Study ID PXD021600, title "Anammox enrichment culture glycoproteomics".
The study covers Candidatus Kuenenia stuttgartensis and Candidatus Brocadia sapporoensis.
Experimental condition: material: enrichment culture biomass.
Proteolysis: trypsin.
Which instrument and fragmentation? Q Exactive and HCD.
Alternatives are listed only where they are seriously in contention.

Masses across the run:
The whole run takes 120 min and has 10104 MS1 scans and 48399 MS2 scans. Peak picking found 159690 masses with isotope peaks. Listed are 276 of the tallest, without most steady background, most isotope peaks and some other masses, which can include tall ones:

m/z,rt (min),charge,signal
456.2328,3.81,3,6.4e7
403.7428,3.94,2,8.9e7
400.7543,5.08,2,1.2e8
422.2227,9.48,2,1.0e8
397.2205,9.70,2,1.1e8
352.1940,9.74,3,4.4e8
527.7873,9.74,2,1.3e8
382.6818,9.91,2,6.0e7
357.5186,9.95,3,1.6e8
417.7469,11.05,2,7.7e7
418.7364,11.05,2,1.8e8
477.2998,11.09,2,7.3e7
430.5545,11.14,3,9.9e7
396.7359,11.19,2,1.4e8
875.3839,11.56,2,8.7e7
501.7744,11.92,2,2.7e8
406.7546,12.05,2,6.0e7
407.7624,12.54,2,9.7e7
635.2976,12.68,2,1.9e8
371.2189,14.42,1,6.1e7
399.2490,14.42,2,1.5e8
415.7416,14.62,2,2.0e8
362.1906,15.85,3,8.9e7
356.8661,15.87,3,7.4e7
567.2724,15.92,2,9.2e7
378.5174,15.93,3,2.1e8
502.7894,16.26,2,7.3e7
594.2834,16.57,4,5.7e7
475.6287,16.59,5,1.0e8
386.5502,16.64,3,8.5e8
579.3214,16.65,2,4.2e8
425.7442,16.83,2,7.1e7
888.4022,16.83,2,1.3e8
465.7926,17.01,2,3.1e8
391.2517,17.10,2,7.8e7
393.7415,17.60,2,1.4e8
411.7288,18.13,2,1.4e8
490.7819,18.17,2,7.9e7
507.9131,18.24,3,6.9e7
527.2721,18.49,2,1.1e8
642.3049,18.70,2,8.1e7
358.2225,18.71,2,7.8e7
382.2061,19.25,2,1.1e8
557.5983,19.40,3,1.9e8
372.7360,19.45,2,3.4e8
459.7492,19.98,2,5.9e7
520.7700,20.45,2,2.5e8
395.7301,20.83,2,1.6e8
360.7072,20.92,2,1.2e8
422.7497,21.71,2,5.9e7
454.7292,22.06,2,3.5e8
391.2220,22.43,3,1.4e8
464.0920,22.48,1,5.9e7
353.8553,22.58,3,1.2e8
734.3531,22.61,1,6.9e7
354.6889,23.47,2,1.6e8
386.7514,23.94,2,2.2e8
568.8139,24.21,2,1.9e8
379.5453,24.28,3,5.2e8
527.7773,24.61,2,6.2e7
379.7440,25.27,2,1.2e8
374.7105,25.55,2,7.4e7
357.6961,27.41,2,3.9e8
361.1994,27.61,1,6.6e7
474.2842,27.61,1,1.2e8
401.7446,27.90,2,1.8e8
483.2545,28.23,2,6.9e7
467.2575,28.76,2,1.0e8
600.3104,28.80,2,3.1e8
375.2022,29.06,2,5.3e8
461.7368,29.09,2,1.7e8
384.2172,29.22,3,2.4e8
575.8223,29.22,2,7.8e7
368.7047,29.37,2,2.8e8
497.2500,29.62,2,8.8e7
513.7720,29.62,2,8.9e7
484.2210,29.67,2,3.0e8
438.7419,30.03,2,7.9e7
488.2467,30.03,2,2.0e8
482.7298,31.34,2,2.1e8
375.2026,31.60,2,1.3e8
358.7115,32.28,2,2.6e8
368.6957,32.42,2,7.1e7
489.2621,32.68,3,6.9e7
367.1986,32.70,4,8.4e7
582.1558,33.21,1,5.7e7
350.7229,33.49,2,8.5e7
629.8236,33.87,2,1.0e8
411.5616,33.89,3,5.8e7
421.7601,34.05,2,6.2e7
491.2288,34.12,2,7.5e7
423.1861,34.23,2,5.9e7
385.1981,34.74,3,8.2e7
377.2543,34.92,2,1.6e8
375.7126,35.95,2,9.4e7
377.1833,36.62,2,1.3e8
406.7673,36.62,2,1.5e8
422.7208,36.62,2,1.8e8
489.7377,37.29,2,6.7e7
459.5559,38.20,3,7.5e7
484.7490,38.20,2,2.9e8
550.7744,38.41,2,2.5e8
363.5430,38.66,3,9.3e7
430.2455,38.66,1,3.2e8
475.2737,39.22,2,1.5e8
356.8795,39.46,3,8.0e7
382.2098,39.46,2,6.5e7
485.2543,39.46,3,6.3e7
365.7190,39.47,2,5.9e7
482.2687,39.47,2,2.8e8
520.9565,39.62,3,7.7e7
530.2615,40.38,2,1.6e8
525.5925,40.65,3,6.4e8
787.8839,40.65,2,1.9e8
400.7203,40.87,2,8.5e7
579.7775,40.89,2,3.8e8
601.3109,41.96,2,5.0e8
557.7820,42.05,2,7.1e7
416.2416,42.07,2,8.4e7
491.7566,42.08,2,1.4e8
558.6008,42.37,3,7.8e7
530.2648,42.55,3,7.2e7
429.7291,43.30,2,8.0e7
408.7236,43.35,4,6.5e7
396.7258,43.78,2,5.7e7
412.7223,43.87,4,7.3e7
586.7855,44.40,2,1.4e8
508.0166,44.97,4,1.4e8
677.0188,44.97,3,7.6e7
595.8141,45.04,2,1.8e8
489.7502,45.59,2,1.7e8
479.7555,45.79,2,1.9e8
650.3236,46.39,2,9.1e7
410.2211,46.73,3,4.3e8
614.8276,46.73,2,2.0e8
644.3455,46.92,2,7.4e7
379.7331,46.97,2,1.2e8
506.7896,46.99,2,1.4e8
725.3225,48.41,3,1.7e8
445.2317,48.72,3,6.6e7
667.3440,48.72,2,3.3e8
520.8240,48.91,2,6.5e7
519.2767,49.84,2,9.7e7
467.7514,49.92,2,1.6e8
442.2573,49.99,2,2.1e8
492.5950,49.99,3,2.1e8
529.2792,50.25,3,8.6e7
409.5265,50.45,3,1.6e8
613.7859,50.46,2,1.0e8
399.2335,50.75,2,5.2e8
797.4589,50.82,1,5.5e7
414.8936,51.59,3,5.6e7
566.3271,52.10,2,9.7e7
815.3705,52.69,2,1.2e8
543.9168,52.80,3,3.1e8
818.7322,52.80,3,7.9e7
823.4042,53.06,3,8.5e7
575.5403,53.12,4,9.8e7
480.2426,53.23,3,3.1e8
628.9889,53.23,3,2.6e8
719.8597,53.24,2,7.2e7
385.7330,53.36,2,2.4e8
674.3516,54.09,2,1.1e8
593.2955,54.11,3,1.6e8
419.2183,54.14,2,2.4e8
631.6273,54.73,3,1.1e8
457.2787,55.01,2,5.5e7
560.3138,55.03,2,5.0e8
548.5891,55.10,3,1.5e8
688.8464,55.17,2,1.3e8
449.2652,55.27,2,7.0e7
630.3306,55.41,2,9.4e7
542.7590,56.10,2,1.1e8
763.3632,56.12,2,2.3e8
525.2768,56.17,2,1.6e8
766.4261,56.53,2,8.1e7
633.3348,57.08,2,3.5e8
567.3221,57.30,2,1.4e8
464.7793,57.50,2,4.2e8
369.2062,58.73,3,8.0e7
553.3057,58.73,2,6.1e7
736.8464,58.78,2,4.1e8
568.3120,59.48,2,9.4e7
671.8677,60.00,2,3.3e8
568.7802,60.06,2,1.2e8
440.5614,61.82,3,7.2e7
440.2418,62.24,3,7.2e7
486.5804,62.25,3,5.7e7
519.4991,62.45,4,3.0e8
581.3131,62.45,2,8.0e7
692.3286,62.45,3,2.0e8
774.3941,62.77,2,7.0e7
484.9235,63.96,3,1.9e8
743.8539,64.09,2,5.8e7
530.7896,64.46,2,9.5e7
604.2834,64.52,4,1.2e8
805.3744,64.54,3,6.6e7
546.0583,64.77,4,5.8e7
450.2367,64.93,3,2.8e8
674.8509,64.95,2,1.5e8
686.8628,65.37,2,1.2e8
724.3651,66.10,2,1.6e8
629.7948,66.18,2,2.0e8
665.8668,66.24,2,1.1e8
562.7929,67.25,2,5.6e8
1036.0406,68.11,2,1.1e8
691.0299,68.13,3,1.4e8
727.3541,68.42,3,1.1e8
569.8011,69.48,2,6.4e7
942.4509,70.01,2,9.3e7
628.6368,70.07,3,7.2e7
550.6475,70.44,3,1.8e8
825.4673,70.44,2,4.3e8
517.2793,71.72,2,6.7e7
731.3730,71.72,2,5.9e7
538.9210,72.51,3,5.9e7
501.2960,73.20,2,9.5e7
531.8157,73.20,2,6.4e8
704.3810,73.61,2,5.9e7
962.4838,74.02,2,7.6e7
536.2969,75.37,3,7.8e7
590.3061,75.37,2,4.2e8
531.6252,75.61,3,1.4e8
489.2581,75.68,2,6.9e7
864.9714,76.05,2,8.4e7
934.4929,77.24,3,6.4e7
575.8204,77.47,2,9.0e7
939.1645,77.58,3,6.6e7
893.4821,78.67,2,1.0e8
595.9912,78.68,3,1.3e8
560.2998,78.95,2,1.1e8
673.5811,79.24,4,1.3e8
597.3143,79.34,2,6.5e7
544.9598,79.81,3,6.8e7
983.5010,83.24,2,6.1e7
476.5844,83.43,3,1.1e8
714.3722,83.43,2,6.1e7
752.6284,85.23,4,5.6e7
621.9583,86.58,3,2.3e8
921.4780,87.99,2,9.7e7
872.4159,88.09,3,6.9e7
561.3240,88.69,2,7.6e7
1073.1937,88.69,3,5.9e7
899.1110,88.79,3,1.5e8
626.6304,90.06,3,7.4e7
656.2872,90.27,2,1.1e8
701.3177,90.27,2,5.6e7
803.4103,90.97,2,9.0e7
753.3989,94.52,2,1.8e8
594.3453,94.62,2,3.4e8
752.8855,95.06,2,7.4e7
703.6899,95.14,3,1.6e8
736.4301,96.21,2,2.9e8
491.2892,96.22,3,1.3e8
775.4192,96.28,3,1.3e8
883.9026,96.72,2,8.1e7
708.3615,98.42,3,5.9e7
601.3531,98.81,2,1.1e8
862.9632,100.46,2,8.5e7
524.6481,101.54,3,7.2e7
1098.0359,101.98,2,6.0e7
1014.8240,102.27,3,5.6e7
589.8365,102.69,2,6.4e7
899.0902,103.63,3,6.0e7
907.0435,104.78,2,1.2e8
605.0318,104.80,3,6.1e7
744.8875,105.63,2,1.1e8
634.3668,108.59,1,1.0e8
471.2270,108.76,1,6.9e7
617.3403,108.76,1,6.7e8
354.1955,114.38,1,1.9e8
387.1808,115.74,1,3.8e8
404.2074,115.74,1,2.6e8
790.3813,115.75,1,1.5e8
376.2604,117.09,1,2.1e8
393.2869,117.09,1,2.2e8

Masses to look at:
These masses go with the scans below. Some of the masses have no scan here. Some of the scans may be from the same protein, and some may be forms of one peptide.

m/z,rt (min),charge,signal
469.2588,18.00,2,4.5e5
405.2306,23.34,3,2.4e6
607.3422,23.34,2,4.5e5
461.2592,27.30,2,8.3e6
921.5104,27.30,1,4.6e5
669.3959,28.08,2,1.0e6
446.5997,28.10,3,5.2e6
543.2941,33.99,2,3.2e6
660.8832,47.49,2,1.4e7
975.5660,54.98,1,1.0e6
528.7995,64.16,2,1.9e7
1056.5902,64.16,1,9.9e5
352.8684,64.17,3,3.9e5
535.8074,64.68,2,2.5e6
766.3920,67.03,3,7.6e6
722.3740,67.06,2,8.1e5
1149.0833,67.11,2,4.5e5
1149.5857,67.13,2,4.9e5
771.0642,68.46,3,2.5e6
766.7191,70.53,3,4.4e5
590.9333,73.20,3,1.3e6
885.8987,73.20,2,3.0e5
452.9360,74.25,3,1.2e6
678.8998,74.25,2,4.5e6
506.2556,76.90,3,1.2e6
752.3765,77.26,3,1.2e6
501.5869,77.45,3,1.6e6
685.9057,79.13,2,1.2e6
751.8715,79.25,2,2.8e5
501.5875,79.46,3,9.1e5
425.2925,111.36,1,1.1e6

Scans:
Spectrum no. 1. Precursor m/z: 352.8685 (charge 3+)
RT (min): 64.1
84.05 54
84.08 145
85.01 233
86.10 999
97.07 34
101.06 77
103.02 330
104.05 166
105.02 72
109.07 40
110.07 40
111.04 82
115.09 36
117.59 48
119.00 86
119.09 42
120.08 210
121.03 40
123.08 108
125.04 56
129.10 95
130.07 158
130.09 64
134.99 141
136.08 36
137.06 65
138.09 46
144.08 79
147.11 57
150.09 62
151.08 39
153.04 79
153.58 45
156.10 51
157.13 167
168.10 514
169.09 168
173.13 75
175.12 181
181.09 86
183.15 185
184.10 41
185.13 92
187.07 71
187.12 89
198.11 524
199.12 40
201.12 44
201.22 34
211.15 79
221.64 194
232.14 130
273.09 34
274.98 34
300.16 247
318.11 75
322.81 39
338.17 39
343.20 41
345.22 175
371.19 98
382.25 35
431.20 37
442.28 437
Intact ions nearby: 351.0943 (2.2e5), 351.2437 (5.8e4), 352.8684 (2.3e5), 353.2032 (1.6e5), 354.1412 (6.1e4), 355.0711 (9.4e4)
Possible peptides: {"AIDAMIPIGR": "99%"}
Source protein: ATP synthase subunit alpha (atpA, Q1Q3H2, Kuenenia stuttgartiensis)
Peak assignments: imm L/I at 86.10, y(4) at 442.28, b(3) at 300.16, y(4)++ at 221.64, y(1) at 175.12, y(3) at 345.22, a(2) at 157.13, imm M at 104.05, y(2) at 232.14, b(4) at 371.19, b(2) at 185.13, int DAM at 318.11, a(4) at 343.20, int IDAM at 431.20

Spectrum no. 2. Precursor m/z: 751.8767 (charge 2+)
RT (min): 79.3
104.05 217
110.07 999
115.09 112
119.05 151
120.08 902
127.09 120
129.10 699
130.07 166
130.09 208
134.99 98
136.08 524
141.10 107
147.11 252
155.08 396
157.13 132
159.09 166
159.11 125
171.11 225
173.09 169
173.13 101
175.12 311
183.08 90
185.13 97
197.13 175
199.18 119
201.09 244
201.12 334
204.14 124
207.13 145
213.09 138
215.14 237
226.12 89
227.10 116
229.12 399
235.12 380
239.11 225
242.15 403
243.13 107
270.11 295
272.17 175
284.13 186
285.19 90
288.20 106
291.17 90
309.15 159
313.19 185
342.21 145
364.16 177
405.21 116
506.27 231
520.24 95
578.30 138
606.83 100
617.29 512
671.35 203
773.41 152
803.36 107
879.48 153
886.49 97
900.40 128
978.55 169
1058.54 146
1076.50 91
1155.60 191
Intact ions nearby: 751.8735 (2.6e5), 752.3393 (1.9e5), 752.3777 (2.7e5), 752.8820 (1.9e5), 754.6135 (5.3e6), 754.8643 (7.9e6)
Possible peptides: {"EAFPGDIFNLHSR": "70%", "EAFPGDIFNIHSR": "30%"}
These differ only by I and L, which have the same mass.
Source protein: ATP synthase subunit alpha (atpA, Q1Q3H2, Kuenenia stuttgartiensis)
Peak assignments (best match): imm H at 110.07, imm F at 120.08, y(1) at 175.12, int PGD at 270.11, b(2) at 201.09, y(10) at 1155.60, a(2) at 173.09, y(6) at 773.41, y(9) at 1058.54, y(10)++ at 578.30, y(7) at 886.49, b(2)-H2O at 183.08

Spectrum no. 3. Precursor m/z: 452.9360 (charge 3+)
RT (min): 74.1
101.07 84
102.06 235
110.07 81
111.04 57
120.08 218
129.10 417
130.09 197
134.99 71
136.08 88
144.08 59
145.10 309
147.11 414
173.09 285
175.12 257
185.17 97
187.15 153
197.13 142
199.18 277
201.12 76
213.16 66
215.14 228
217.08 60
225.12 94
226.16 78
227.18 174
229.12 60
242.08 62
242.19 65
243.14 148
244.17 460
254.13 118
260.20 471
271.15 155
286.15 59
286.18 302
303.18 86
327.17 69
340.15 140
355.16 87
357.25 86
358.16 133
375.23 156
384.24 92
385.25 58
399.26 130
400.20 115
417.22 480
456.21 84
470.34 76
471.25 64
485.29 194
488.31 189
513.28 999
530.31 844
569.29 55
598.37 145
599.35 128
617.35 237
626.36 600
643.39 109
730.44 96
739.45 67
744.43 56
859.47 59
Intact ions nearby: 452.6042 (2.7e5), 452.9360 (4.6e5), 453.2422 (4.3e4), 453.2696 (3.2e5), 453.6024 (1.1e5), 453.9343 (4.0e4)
Possible peptides: {"TAILVDTIINQR": "99%"}
Source protein: ATP synthase subunit alpha (atpA, Q1Q3H2, Kuenenia stuttgartiensis)
Peak assignments: y(4)-NH3 at 513.28, y(4) at 530.31, y(5)-NH3 at 626.36, y(3) at 417.22, a(2) at 145.10, b(3) at 286.18, b(2) at 173.09, int IL-CO at 199.18, y(1) at 175.12, int TI at 215.14, int IL at 227.18, int TI-CO at 187.15, int TI-H2O at 197.13, b(4) at 399.26, y(3)-NH3 at 400.20, y(5) at 643.39, int LV-CO at 185.17, y(2) at 303.18, imm Q at 101.07, int LV at 213.16, int DT at 217.08, y(2)-NH3 at 286.15, y(7) at 859.47, y(6) at 744.43
Probable second peptide in the scan: NRLELLELDLK (3+), giving y(1) at 147.11, y(2) at 260.20, b(2) at 271.15, y(3) at 375.23, b(3) at 384.24, y(4) at 488.31, y(5) at 617.35, y(6) at 730.44, b(6) at 739.45

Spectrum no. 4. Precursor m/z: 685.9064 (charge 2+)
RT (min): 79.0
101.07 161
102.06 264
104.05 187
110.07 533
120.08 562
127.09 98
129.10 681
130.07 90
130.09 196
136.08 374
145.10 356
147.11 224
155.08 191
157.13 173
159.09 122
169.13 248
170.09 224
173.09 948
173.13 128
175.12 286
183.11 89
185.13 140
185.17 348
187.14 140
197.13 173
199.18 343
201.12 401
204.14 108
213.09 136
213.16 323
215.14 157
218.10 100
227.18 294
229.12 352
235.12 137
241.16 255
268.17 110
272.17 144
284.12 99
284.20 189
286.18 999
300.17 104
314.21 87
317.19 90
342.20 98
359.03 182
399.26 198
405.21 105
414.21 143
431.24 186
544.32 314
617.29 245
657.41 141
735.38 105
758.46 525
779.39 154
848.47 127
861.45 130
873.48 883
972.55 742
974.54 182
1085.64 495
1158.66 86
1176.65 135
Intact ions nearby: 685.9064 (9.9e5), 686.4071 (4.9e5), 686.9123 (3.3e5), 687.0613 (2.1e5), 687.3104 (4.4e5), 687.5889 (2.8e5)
Possible peptides: {"TAILVDTIINQR(me)": "50%"}
Source protein: ATP synthase subunit alpha (atpA, Q1Q3H2, Kuenenia stuttgartiensis), if the peptide is right
Peak assignments: b(3) at 286.18, b(2) at 173.09, y(7) at 873.48, y(8) at 972.55, y(6) at 758.46, y(9) at 1085.64, a(2) at 145.10, y(4) at 544.32, b(4) at 399.26, b(2)-H2O at 155.08, y(3) at 431.24, imm Q at 101.07, y(3)-NH3 at 414.21, y(5) at 657.41, b(3)-H2O at 268.17, y(2)-NH3 at 300.17, y(2) at 317.19

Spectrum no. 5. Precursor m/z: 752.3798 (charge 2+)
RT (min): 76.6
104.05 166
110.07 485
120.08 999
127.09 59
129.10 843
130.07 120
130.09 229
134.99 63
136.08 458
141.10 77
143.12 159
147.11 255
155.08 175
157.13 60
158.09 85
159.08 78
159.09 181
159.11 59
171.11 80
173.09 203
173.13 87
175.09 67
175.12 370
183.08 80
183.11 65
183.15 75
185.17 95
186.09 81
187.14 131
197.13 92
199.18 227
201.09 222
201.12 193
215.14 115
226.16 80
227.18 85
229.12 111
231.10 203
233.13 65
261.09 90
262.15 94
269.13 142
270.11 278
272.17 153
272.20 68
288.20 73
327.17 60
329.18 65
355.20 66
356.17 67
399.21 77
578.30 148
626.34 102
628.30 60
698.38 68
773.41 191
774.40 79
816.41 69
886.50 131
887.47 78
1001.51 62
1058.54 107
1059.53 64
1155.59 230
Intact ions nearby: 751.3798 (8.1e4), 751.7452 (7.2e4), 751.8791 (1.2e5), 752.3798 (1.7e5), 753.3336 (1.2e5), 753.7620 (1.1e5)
Possible peptides: {"EAFPGDIFNLHSR selected as M+1": "90%", "EAFPGDIFNIHSR selected as M+1": "5%"}
These differ only by I and L, which have the same mass.
Source protein: ATP synthase subunit alpha (atpA, Q1Q3H2, Kuenenia stuttgartiensis)
Peak assignments (best match): imm F at 120.08, imm H at 110.07, y(1) at 175.12, int PGD at 270.11, y(10) at 1155.59, b(2) at 201.09, a(2) at 173.09, y(6) at 773.41, y(10)++ at 578.30, y(7) at 886.50, y(9) at 1058.54, y(5) at 626.34, y(2) at 262.15, y(1)-NH3 at 158.09, b(2)-H2O at 183.08, y(3) at 399.21, y(8) at 1001.51

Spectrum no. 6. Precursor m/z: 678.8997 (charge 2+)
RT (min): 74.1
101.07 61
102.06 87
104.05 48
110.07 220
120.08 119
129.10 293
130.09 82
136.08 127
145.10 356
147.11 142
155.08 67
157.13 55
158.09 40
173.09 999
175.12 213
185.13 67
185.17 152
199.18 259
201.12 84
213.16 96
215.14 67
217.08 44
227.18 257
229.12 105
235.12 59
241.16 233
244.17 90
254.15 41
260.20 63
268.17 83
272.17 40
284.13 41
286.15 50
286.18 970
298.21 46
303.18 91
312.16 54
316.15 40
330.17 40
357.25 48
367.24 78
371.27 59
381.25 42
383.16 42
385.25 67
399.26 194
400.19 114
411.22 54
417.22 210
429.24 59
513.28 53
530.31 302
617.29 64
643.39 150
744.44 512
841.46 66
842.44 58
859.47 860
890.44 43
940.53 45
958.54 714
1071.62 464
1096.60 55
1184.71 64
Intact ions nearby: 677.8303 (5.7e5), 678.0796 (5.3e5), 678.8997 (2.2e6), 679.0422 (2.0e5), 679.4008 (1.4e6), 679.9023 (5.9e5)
Same neutral mass as scan 3, at another charge and at about the same time. Recurring here: scan 3's b(4), y(1), y(2), y(3), y(4), y(5), y(6) and y(7).
Possible peptides: {"TAILVDTIINQR": "99%"}
Source protein: ATP synthase subunit alpha (atpA, Q1Q3H2, Kuenenia stuttgartiensis)
Peak assignments: b(2) at 173.09, b(3) at 286.18, y(7) at 859.47, y(8) at 958.54, y(6) at 744.44, y(9) at 1071.62, a(2) at 145.10, y(4) at 530.31, int IL-CO at 199.18, int IL at 227.18, y(1) at 175.12, y(3) at 417.22, b(4) at 399.26, int LV-CO at 185.17, y(5) at 643.39, y(3)-NH3 at 400.19, int LV at 213.16, y(2) at 303.18, b(3)-H2O at 268.17, int TI at 215.14, b(2)-H2O at 155.08, int AI at 185.13, y(7)-H2O at 841.46, y(10) at 1184.71, imm Q at 101.07, a(4) at 371.27, int LVDT at 429.24, y(7)-NH3 at 842.44, int AI-CO at 157.13, int DTI-H2O at 312.16, y(4)-NH3 at 513.28, y(2)-NH3 at 286.15, int AIL at 298.21, y(8)-H2O at 940.53, int DT at 217.08, b(4)-H2O at 381.25, int DTI at 330.17, int VDT at 316.15, y(1)-NH3 at 158.09

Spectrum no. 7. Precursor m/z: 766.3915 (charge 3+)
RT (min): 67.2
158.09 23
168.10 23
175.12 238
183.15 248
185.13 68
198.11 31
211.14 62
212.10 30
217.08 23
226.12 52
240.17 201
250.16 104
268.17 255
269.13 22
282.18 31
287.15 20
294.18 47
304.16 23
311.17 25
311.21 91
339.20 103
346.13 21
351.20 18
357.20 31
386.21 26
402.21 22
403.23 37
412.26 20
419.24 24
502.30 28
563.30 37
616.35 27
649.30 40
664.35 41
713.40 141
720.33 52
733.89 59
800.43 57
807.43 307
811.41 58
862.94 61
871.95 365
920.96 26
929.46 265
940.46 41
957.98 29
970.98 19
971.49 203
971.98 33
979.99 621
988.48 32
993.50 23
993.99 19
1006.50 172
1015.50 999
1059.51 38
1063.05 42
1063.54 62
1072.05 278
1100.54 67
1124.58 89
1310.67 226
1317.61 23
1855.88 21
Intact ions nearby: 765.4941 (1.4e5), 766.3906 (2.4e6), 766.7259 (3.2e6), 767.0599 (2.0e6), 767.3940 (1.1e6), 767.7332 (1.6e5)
Possible peptides: {"GPIATDEFRPIEGNSPNVVER": "99%"}
Source protein: ATP synthase subunit alpha (atpA, Q1Q3H2, Kuenenia stuttgartiensis)
Peak assignments: y(18)++ at 1015.50, y(17)++ at 979.99, y(15)++ at 871.95, y(14)++ at 807.43, y(19)++ at 1072.05, y(16)++ at 929.46, b(3) at 268.17, int PI-CO at 183.15, y(1) at 175.12, y(12) at 1310.67, y(9) at 971.49, a(3) at 240.17, y(18)-H2O++ at 1006.50, y(6) at 713.40, b(3)-H2O at 250.16, b(4) at 339.20, a(4) at 311.21, int IA at 185.13, y(10) at 1100.54, int PI at 211.14, y(19)-NH3++ at 1063.54, y(15)-H2O++ at 862.94, y(13)++ at 733.89, y(7) at 800.43, y(19)-H2O++ at 1063.05, y(3) at 403.23, y(6)++ at 357.20, int PIA at 282.18, int PN at 212.10, y(4) at 502.30, y(5) at 616.35, y(16)-NH3++ at 920.96, y(3)-NH3 at 386.21, int PNV at 311.17, y(2) at 304.16, int TD at 217.08, y(1)-NH3 at 158.09, int TDE at 346.13, y(17)-H2O++ at 970.98

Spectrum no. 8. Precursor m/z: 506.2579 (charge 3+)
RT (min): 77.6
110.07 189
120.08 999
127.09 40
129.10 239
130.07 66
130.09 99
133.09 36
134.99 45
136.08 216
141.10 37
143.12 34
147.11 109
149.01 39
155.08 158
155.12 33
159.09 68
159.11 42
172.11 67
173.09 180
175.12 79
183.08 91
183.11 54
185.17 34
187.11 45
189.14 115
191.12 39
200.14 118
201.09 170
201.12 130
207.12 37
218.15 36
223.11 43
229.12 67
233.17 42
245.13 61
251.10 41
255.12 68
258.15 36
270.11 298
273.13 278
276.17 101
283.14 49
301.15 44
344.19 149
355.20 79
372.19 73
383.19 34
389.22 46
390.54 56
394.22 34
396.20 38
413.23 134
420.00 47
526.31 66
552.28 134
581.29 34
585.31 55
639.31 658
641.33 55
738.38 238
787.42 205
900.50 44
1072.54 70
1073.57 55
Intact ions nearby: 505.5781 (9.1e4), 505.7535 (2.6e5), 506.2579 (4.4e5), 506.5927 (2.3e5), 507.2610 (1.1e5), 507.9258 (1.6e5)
Possible peptides: {"EAFPGDIFNLHSR(me)": "80%", "EAFPGDIFNIHSR(me)": "5%"}
These differ only by I and L, which have the same mass.
Source protein: ATP synthase subunit alpha (atpA, Q1Q3H2, Kuenenia stuttgartiensis)
Peak assignments (best match): imm F at 120.08, int PGD at 270.11, y(6) at 787.42, imm H at 110.07, a(2) at 173.09, b(2) at 201.09, y(3) at 413.23, y(1) at 189.14, y(2) at 276.17, b(2)-H2O at 183.08, y(9) at 1072.54, y(1)-NH3 at 172.11, y(4) at 526.31, y(10)+++ at 390.54, y(10)++ at 585.31, y(7) at 900.50, y(3)-NH3 at 396.20, y(3)++ at 207.12, y(6)++ at 394.22, int PGDI at 383.19

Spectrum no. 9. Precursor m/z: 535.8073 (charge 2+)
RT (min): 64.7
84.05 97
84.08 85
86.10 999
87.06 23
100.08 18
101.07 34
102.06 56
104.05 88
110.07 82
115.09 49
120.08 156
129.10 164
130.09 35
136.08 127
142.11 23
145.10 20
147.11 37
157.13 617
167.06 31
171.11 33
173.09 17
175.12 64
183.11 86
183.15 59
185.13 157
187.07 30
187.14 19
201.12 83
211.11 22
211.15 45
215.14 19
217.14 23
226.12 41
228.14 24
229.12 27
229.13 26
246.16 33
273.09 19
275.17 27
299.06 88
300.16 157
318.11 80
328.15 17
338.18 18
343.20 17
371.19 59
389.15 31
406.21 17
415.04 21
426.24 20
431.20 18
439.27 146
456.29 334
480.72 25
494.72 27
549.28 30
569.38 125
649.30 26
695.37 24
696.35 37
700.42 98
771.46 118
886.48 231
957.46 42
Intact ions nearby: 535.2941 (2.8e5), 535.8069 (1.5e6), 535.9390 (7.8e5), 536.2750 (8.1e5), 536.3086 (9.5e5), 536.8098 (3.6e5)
Compared with scan 1, this peptide measures about 14.02 Da heavier. The peaks in common include scan 1's b(2), b(3) and b(4). Shifted by that mass: that scan's y(2) to 246.16, y(4) to 456.29.
Possible peptides: {"AIDAMIPIGR(me)": "50%"}
Source protein: ATP synthase subunit alpha (atpA, Q1Q3H2, Kuenenia stuttgartiensis), if the peptide is right
Peak assignments: imm L/I at 86.10, a(2) at 157.13, y(4) at 456.29, y(8) at 886.48, b(3) at 300.16, b(2) at 185.13, y(4)-NH3 at 439.27, y(5) at 569.38, y(7) at 771.46, y(6) at 700.42, imm M at 104.05, int ID-CO at 201.12, int DAM at 318.11, int IP-CO at 183.15, b(4) at 371.19, int IP at 211.15, int IG at 171.11, y(2) at 246.16, int DA at 187.07, int ID at 229.12, y(2)-NH3 at 229.13, int IDAM at 431.20, a(4) at 343.20

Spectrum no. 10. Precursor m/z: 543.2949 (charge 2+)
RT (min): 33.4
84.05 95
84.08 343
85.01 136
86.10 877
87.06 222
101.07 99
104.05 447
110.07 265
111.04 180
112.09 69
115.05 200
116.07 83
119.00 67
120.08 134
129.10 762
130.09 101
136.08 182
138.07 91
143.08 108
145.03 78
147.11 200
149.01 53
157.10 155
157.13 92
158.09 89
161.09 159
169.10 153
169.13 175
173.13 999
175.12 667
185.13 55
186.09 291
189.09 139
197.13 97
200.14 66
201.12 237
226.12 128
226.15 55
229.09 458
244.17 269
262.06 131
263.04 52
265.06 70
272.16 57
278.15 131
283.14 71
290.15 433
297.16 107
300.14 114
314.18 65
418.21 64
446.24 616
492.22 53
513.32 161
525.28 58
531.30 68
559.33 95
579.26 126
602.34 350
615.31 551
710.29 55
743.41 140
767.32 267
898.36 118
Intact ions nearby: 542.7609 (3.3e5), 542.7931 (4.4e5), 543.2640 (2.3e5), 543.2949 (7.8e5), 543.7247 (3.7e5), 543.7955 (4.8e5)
Possible peptides: {"VGGNAQIPAMK": "99%"}
Source protein: ATP synthase subunit alpha (atpA, Q1Q3H2, Kuenenia stuttgartiensis)
Peak assignments: imm L/I at 86.10, a(2) at 129.10, y(4) at 446.24, int GGN at 229.09, imm M at 104.05, imm K-NH3 at 84.08, imm N at 87.06, y(1) at 147.11, b(2) at 157.10, y(2) at 278.15, y(1)-NH3 at 130.09, imm Q at 101.07, imm Q-NH3 at 84.05, y(5) at 559.33

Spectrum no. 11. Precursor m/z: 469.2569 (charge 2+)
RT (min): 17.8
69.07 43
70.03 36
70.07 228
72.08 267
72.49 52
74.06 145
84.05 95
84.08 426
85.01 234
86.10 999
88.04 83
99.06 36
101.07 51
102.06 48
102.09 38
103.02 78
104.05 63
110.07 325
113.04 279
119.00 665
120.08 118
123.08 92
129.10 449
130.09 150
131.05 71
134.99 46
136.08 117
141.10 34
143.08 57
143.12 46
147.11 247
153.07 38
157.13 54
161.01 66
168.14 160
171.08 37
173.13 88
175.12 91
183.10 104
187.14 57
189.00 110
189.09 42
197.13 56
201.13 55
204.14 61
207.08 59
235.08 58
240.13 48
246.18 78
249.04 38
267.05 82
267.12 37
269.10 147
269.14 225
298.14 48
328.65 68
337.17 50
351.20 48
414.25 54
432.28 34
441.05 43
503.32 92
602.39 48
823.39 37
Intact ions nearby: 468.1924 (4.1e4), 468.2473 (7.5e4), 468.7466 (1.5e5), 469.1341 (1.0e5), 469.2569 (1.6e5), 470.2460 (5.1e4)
Possible peptides: {"M(ox)STVASVVK": "90%"}
Source protein: ATP synthase subunit alpha (atpA, Q1Q3H2, Kuenenia stuttgartiensis)
Peak assignments: y(1)-H2O at 129.10, imm K-NH3 at 84.08, imm V at 72.08, y(1) at 147.11, y(1)-NH3 at 130.09, imm T at 74.06, y(5) at 503.32, y(2) at 246.18, imm M at 104.05, a(2) at 207.08, b(2) at 235.08, y(6) at 602.39, b(2)-CH4SO at 171.08, y(4) at 432.28

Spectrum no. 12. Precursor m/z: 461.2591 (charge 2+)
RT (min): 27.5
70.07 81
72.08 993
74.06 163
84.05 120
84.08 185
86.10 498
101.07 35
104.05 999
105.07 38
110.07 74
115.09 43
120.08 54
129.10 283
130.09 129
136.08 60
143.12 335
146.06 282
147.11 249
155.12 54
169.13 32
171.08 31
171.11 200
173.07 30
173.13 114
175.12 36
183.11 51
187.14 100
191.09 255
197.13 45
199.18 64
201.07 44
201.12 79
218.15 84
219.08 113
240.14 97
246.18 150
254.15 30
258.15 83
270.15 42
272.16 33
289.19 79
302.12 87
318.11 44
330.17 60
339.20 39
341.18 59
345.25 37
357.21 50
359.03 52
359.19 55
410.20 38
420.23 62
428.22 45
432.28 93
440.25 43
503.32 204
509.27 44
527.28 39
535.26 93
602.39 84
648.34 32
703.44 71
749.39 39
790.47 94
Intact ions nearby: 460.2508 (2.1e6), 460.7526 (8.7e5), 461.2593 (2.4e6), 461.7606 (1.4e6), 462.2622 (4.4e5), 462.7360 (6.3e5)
Relative to scan 11, this peptide measures about 16.00 Da lighter. The peaks in common include that scan's y(1), y(2), y(4), y(5) and y(6). Shifted by that mass: that scan's b(2) to 219.08.
Possible peptides: {"MSTVASVVK": "99%"}
Source protein: ATP synthase subunit alpha (atpA, Q1Q3H2, Kuenenia stuttgartiensis)
Peak assignments: imm M at 104.05, imm V at 72.08, int VA-CO at 143.12, y(1)-H2O at 129.10, a(2) at 191.09, y(1) at 147.11, y(5) at 503.32, int VA at 171.11, imm K-NH3 at 84.08, imm T at 74.06, y(2) at 246.18, y(1)-NH3 at 130.09, int TV-CO at 173.13, b(2) at 219.08, int VAS-H2O at 240.14, y(8) at 790.47, y(4) at 432.28, b(3)-H2O at 302.12, y(6) at 602.39, int VAS at 258.15, int TV at 201.12, y(7) at 703.44, int STVA at 359.19, int TV-H2O at 183.11, int VASV at 357.21, b(2)-H2O at 201.07, y(3) at 345.25, int TVA at 272.16, int TVA-H2O at 254.15

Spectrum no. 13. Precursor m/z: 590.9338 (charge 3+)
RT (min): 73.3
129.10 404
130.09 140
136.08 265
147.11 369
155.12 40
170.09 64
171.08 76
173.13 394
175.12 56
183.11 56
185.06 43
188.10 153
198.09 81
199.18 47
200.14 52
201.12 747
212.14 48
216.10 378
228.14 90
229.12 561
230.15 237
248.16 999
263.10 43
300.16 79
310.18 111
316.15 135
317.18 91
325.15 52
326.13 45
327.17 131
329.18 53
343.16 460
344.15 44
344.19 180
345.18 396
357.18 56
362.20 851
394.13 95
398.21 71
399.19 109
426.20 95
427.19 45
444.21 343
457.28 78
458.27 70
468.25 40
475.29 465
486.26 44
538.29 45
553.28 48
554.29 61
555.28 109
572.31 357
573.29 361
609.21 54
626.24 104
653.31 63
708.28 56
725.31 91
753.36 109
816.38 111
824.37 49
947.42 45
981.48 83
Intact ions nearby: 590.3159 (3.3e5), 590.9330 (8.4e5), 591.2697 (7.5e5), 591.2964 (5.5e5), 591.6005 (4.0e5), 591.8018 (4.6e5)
Possible peptides: {"DNGMHAVVMYDDLYK": "90%"}
Source protein: ATP synthase subunit alpha (atpA, Q1Q3H2, Kuenenia stuttgartiensis)
Peak assignments: y(1)-H2O at 129.10, y(1) at 147.11, imm Y at 136.08, y(1)-NH3 at 130.09, y(6) at 816.38, y(2) at 310.18, b(6) at 626.24, b(7) at 725.31, y(5) at 653.31, b(7)-NH3 at 708.28, b(6)-NH3 at 609.21, b(8) at 824.37, y(4) at 538.29, y(7) at 947.42

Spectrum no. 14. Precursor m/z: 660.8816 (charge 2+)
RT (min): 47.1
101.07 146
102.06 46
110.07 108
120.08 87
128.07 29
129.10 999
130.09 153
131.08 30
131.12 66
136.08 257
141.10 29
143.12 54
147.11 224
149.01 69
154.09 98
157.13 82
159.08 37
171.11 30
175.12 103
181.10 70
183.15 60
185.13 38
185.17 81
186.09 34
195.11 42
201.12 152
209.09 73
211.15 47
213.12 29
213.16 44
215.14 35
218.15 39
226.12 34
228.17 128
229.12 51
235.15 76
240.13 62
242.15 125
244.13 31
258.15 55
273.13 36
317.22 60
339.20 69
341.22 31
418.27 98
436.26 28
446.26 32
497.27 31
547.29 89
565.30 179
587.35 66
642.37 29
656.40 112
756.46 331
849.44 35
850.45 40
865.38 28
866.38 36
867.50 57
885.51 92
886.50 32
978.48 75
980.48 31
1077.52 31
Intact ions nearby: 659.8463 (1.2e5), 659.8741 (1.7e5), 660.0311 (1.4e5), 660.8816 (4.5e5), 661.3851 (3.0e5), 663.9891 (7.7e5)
Possible peptides: {"(pyro)-QPVKEPLQTGIK": "99%"}
Source protein: ATP synthase subunit alpha (atpA, Q1Q3H2, Kuenenia stuttgartiensis)
Peak assignments: y(1)-H2O at 129.10, y(7) at 756.46, y(1) at 147.11, b(5) at 565.30, y(1)-NH3 at 130.09, imm Q at 101.07, y(4) at 418.27, y(8) at 885.51, b(5)-H2O at 547.29, b(2) at 209.09, a(2) at 181.10, int PLQ at 339.20, y(3) at 317.22, y(8)-H2O at 867.50, imm E at 102.06, int PLQTG at 497.27, b(4) at 436.26

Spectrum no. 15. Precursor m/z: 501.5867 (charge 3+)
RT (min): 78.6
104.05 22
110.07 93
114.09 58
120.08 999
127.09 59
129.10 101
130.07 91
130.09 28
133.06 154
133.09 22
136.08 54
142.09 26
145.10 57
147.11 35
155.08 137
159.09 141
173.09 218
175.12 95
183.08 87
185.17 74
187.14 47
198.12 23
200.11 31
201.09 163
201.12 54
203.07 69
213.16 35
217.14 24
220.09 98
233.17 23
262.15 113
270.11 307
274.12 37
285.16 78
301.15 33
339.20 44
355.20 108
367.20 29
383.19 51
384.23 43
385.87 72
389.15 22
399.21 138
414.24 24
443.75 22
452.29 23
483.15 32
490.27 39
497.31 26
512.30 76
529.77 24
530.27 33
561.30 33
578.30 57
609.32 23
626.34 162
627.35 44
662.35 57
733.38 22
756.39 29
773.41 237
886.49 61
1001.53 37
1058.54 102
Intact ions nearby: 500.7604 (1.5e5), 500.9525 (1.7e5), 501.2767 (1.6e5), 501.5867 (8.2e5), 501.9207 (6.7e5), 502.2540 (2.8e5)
Possible peptides: {"EAFPGDIFNLHSR": "70%", "EAFPGDIFNIHSR": "30%"}
These differ only by I and L, which have the same mass.
Source protein: ATP synthase subunit alpha (atpA, Q1Q3H2, Kuenenia stuttgartiensis)
Peak assignments (best match): imm F at 120.08, int PGD at 270.11, y(6) at 773.41, a(2) at 173.09, b(2) at 201.09, y(5) at 626.34, y(3) at 399.21, int PG at 155.08, y(2) at 262.15, y(9) at 1058.54, y(1) at 175.12, imm H at 110.07, b(2)-H2O at 183.08, y(4) at 512.30, y(10)+++ at 385.87, y(7) at 886.49, int PG-CO at 127.09, y(10)++ at 578.30, int PGDI at 383.19, y(8) at 1001.53, y(3)++ at 200.11, y(6)-NH3 at 756.39, y(9)++ at 529.77, y(5)-NH3 at 609.32, y(7)++ at 443.75

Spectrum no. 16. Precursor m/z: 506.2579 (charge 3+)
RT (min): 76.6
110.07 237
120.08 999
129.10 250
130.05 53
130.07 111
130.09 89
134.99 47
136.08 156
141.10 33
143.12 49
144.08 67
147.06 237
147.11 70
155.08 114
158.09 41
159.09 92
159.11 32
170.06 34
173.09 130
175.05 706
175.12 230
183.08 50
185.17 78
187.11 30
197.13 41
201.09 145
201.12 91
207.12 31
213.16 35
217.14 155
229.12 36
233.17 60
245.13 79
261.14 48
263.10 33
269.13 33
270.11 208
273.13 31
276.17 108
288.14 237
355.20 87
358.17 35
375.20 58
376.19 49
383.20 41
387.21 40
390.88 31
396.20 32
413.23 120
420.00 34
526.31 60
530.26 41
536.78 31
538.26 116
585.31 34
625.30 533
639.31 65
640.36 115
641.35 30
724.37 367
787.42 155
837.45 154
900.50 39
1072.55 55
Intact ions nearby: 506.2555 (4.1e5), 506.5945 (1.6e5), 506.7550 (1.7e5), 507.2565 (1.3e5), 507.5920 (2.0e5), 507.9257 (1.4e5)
Possible peptides: {"EAFPGDIFNLHSR(me)": "70%", "EAFPGDIFNIHSR(me)": "5%"}
These differ only by I and L, which have the same mass.
Source protein: ATP synthase subunit alpha (atpA, Q1Q3H2, Kuenenia stuttgartiensis), if the peptide is right
Peak assignments (best match): imm F at 120.08, imm H at 110.07, int PGD at 270.11, y(6) at 787.42, b(2) at 201.09, a(2) at 173.09, y(3) at 413.23, y(5) at 640.36, y(2) at 276.17, y(4) at 526.31, int IFN at 375.20, y(9) at 1072.55, b(2)-H2O at 183.08, int DIF at 376.19, int PGDI at 383.20, int PGDIF at 530.26, y(7) at 900.50, y(10)++ at 585.31, y(3)-NH3 at 396.20, y(3)++ at 207.12, y(9)++ at 536.78

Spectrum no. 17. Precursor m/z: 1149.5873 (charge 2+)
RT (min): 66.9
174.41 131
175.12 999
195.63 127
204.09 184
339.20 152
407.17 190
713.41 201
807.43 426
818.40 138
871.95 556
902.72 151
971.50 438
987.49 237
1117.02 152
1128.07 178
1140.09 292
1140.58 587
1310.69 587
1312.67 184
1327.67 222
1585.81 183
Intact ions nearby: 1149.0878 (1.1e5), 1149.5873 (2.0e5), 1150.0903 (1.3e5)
Possible peptides: {"GPIATDEFRPIEGNSPNVVER selected as M+1": "90%"}
Source protein: ATP synthase subunit alpha (atpA, Q1Q3H2, Kuenenia stuttgartiensis)
Peak assignments: y(1) at 175.12, y(12) at 1310.69, p-NH3++ at 1140.58, y(15)++ at 871.95, y(9) at 971.50, y(14)++ at 807.43, p-H2O++ at 1140.09, b(9) at 987.49, y(6) at 713.41, b(4) at 339.20

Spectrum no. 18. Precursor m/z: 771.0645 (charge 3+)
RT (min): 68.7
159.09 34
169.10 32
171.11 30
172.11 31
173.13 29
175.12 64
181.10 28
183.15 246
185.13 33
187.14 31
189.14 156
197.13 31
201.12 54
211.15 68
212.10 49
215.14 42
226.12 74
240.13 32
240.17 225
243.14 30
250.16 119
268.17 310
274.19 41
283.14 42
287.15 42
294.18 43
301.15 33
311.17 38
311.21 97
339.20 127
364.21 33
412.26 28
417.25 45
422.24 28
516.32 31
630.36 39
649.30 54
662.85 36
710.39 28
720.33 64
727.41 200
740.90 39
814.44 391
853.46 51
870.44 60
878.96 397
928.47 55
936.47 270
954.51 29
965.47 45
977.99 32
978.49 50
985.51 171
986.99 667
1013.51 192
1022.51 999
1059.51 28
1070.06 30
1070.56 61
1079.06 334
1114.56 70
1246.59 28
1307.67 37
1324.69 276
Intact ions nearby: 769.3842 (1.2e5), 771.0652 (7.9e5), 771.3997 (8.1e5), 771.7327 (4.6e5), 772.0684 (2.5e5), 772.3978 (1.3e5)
Against scan 7, this peptide measures about 14.02 Da heavier. Recurring here: scan 7's b(3) and b(4). Moved by the same mass: scan 7's y(1) to 189.14, y(3) to 417.25, y(4) to 516.32, y(5) to 630.36, y(6) to 727.41.
Possible peptides: {"GPIATDEFRPIEGNSPNVVER(me)": "55%", "GPIATDEFRPIEGNSPNVVE(me)R": "35%"}
Too few site-determining ions to place the modification firmly.
Source protein: ATP synthase subunit alpha (atpA, Q1Q3H2, Kuenenia stuttgartiensis)
Peak assignments (best match): y(18)++ at 1022.51, y(17)++ at 986.99, y(15)++ at 878.96, y(19)++ at 1079.06, b(3) at 268.17, y(12) at 1324.69, y(16)++ at 936.47, int PI-CO at 183.15, a(3) at 240.17, y(6) at 727.41, y(18)-H2O++ at 1013.51, y(9) at 985.51, y(1) at 189.14, b(4) at 339.20, b(3)-H2O at 250.16, a(4) at 311.21, y(10) at 1114.56, int PI at 211.15, y(19)-H2O++ M+1 at 1070.56, y(15)-NH3++ at 870.44, y(17)-NH3++ at 978.49, int PN at 212.10, y(3) at 417.25, int IE-CO at 215.14, y(13)++ at 740.90, y(5) at 630.36, int PNV at 311.17, y(12)-NH3 at 1307.67, y(12)++ at 662.85, y(2)-NH3 at 301.15, int IA at 185.13, y(6)++ at 364.21, y(17)-H2O++ at 977.99, y(1)-NH3 at 172.11, y(4) at 516.32, int IE at 243.14, y(19)-H2O++ at 1070.06, b(5)-H2O at 422.24, y(6)-NH3 at 710.39

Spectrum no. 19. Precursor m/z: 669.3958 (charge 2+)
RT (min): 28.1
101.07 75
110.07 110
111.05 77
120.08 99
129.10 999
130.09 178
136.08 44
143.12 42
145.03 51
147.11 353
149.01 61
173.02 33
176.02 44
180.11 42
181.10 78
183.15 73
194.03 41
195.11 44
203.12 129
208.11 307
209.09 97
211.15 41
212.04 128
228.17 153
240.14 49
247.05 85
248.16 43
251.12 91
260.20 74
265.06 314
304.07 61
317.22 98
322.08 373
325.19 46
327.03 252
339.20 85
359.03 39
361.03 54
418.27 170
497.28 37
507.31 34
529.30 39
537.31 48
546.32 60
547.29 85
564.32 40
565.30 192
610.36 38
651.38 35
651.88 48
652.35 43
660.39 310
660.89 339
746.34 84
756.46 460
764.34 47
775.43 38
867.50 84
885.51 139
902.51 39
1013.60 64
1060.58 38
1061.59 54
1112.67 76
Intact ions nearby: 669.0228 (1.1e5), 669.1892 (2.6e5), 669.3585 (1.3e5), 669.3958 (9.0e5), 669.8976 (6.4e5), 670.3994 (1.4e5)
Relative to scan 14, this peptide measures about 17.03 Da heavier. Shared peaks include that scan's y(1), y(3), y(4), y(7) and y(8).
Possible peptides: {"QPVKEPLQTGIK": "99%"}
Source protein: ATP synthase subunit alpha (atpA, Q1Q3H2, Kuenenia stuttgartiensis)
Peak assignments: y(1)-H2O at 129.10, y(7) at 756.46, y(1) at 147.11, p-NH3++ at 660.89, p-H2O++ at 660.39, b(2)-H2O at 208.11, b(5)-NH3 at 565.30, y(1)-NH3 at 130.09, y(4) at 418.27, int VK at 228.17, y(8) at 885.51, y(3) at 317.22, b(2)-NH3 at 209.09, int PLQ at 339.20, y(8)-H2O at 867.50, y(10) at 1112.67, a(1) at 101.07, y(2) at 260.20, int PL-CO at 183.15, y(9) at 1013.60, y(5) at 546.32, b(3) at 325.19, int PL at 211.15, b(5)-H2O at 564.32, y(5)-NH3 at 529.30, b(8)-H2O at 902.51, b(7)-NH3 at 775.43, b(10)-H2O at 1060.58, int PLQTGI at 610.36, int PLQTG at 497.28, y(9)++ at 507.31

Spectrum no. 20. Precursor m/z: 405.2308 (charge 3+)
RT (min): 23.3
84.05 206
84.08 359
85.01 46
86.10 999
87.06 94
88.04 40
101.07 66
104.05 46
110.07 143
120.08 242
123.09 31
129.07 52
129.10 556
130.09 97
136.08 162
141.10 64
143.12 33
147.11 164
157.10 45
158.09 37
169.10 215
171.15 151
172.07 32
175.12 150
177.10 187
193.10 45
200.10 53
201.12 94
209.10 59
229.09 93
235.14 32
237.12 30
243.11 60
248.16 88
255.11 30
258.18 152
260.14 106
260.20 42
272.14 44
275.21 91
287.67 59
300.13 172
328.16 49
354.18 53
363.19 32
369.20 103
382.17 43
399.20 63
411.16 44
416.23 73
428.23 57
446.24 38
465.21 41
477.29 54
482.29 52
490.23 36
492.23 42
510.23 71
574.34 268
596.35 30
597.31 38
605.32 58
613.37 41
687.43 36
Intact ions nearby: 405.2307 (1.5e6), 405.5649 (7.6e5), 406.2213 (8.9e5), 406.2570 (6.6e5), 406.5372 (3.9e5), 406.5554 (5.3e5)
Relative to scan 10, this peptide measures about 128.10 Da heavier. The peaks in common include that scan's b(2) and y(1). Moved by the same mass: scan 10's y(4) to 574.34 (y(5) here), y(5) to 687.43 (y(6) here).
Possible peptides: {"VGGNAQIPAMKK": "99%"}
Source protein: ATP synthase subunit alpha (atpA, Q1Q3H2, Kuenenia stuttgartiensis)
Peak assignments: imm L/I at 86.10, a(2) at 129.10, imm K-NH3 at 84.08, y(5) at 574.34, int PA at 169.10, imm Q-NH3 at 84.05, y(1) at 147.11, y(2)-NH3 at 258.18, int MK at 260.14, y(1)-NH3 at 130.09, imm N at 87.06, int GGN at 229.09, y(2) at 275.21, b(6)-NH3 at 510.23, imm Q at 101.07, int PA-CO at 141.10, b(5) at 399.20, int GNA at 243.11, y(5)++ at 287.67, int PAMK at 428.23, y(4) at 477.29, int AQ at 200.10, b(4) at 328.16, imm M at 104.05, b(2) at 157.10, b(5)-NH3 at 382.17, y(6) at 687.43, int GN at 172.07

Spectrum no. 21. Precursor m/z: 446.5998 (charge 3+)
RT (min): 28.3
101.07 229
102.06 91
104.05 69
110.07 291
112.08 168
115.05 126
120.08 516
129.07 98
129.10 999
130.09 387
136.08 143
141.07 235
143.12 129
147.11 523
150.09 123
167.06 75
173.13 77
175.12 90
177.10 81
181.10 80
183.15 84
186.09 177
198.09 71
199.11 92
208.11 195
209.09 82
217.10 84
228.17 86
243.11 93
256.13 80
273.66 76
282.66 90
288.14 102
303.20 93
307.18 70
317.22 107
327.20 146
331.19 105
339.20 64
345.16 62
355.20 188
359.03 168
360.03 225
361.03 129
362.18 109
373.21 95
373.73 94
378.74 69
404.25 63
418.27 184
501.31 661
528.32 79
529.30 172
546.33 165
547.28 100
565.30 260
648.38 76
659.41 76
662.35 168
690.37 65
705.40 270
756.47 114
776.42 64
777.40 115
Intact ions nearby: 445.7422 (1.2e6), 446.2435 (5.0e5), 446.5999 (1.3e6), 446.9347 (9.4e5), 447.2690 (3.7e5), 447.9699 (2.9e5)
Same neutral mass as scan 19, in a different charge state and at about the same time. Shared peaks include scan 19's y(1), y(3), y(4), y(5) and y(7).
Possible peptides: {"QPVKEPLQTGIK": "99%"}
Source protein: ATP synthase subunit alpha (atpA, Q1Q3H2, Kuenenia stuttgartiensis)
Peak assignments: y(1)-H2O at 129.10, y(1) at 147.11, y(1)-NH3 at 130.09, b(5)-NH3 at 565.30, a(1) at 101.07, b(2)-H2O at 208.11, int KEP at 355.20, y(4) at 418.27, y(5)-NH3 at 529.30, b(6)-NH3 at 662.35, y(5) at 546.33, y(7) at 756.47, y(3) at 317.22, b(6)-H2O++ at 331.19, imm E at 102.06, b(5)-H2O++ at 282.66, b(2)-NH3 at 209.09, y(5)-H2O at 528.32, y(6) at 659.41, b(3)-H2O at 307.18, y(7)++ at 378.74, int PLQ at 339.20

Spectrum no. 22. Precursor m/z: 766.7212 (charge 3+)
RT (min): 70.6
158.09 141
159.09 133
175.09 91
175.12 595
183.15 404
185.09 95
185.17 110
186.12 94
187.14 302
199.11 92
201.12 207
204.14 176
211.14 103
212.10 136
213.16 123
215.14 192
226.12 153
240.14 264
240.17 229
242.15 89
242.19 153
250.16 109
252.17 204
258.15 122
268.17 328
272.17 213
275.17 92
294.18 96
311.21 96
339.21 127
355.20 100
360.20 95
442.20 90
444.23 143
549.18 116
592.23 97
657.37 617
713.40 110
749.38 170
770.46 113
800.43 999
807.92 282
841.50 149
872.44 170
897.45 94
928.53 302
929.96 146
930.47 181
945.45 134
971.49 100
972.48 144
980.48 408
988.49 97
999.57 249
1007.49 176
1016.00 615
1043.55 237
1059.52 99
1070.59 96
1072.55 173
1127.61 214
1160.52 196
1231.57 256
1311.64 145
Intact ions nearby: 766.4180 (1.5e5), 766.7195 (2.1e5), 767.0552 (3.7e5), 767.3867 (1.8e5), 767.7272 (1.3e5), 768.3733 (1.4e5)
Against scan 7, the neutral mass is about 0.99 Da heavier. Shared peaks include scan 7's b(3), b(4), y(1), y(6) and y(7). Shifted by that mass, divided by the ion's charge: that scan's y(9) to 972.48, y(14)++ to 807.92, y(15)++ to 872.44, y(16)++ to 929.96, y(17)++ to 980.48.
Possible peptides: {"GPIATDEFRPIEGN(deam)SPNVVER": "95%"}
Source protein: ATP synthase subunit alpha (atpA, Q1Q3H2, Kuenenia stuttgartiensis)
Peak assignments: y(7) at 800.43, y(18)++ at 1016.00, y(1) at 175.12, y(17)++ at 980.48, int PI-CO at 183.15, b(3) at 268.17, y(14)++ at 807.92, a(3) at 240.17, y(16)++ M+1 at 930.47, y(18)-NH3++ at 1007.49, y(19)++ at 1072.55, y(15)++ at 872.44, y(16)++ at 929.96, y(9) at 972.48, y(1)-NH3 at 158.09, int PN at 212.10, b(4) at 339.21, y(6) at 713.40, b(3)-H2O at 250.16, int PI at 211.14, y(17)-H2O++ at 971.49, a(4) at 311.21, int SP at 185.09, y(8)-H2O at 897.45

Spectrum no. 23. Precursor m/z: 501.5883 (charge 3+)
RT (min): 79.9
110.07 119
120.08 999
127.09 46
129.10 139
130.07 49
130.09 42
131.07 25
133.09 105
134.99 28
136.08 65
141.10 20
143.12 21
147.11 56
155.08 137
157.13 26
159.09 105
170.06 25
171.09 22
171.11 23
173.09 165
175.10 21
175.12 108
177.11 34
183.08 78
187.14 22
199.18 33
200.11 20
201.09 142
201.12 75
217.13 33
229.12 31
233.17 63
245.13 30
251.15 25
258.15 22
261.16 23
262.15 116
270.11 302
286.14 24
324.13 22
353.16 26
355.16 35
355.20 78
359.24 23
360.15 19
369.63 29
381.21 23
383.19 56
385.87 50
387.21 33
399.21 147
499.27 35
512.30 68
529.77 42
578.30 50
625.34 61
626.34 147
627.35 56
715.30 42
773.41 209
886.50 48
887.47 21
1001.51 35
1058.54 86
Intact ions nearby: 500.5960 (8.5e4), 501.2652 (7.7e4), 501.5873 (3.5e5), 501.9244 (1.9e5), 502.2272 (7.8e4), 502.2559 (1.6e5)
Possible peptides: {"EAFPGDIFNLHSR": "70%", "EAFPGDIFNIHSR": "30%"}
These differ only by I and L, which have the same mass.
Source protein: ATP synthase subunit alpha (atpA, Q1Q3H2, Kuenenia stuttgartiensis)
Peak assignments (best match): imm F at 120.08, int PGD at 270.11, y(6) at 773.41, a(2) at 173.09, y(5) at 626.34, y(3) at 399.21, b(2) at 201.09, int PG at 155.08, imm H at 110.07, y(2) at 262.15, y(1) at 175.12, y(9) at 1058.54, b(2)-H2O at 183.08, int DI-CO at 201.12, y(4) at 512.30, int IF-CO at 233.17, int PGDI at 383.19, y(10)+++ at 385.87, y(10)++ at 578.30, y(7) at 886.50, int PG-CO at 127.09, y(9)++ at 529.77, y(8) at 1001.51, int FP-CO at 217.13, y(6)++ at 387.21, int DI at 229.12, int FP at 245.13, int LH at 251.15, int GDI at 286.14, int IF at 261.16, y(3)++ at 200.11

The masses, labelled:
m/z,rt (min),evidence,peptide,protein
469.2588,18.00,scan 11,M(ox)STVASVVK,atpA
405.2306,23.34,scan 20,VGGNAQIPAMKK,atpA
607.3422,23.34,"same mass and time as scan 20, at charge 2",VGGNAQIPAMKK,atpA
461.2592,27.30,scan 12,MSTVASVVK,atpA
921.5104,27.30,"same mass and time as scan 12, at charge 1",MSTVASVVK,atpA
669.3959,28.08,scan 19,QPVKEPLQTGIK,atpA
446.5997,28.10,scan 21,QPVKEPLQTGIK,atpA
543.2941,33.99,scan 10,VGGNAQIPAMK,atpA
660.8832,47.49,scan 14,(pyro)-QPVKEPLQTGIK,atpA
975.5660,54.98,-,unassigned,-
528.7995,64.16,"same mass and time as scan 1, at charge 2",AIDAMIPIGR,atpA
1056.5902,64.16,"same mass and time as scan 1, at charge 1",AIDAMIPIGR,atpA
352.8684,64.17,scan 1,AIDAMIPIGR,atpA
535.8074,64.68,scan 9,AIDAMIPIGR(me) (uncertain),"atpA, if the peptide is right"
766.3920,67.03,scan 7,GPIATDEFRPIEGNSPNVVER,atpA
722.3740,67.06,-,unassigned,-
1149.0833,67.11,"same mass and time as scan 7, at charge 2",GPIATDEFRPIEGNSPNVVER,atpA
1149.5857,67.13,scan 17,GPIATDEFRPIEGNSPNVVER selected as M+1,atpA
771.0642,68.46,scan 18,GPIATDEFRPIEGNSPNVVER(me) (site uncertain),atpA
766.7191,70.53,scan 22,GPIATDEFRPIEGN(deam)SPNVVER,atpA
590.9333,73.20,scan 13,DNGMHAVVMYDDLYK,atpA
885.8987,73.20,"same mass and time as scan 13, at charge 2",DNGMHAVVMYDDLYK,atpA
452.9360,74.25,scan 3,TAILVDTIINQR,atpA
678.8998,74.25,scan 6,TAILVDTIINQR,atpA
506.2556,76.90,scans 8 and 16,EAFPGDIFNLHSR(me) (I or L uncertain),atpA
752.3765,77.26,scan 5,EAFPGDIFNLHSR selected as M+1,atpA
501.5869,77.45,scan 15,EAFPGDIFNLHSR (I or L uncertain),atpA
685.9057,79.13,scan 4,TAILVDTIINQR(me) (only a guess),"atpA, if the peptide is right"
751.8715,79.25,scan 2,EAFPGDIFNLHSR (I or L uncertain),atpA
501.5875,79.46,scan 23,EAFPGDIFNLHSR (I or L uncertain),atpA
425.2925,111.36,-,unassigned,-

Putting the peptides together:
- Scans 1, 2, 3, 5, 6, 7, 8, 10, 11, 12, 13, 14, 15, 17, 18, 19, 20, 21, 22 and 23: 9 peptides of ATP synthase subunit alpha (atpA, Q1Q3H2, Kuenenia stuttgartiensis). These scans cover residues 119-161, 176-187, 202-210, 251-265, 284-296 and 366-377 of its 504 residues. Scans 4, 9 and 16 may belong here too.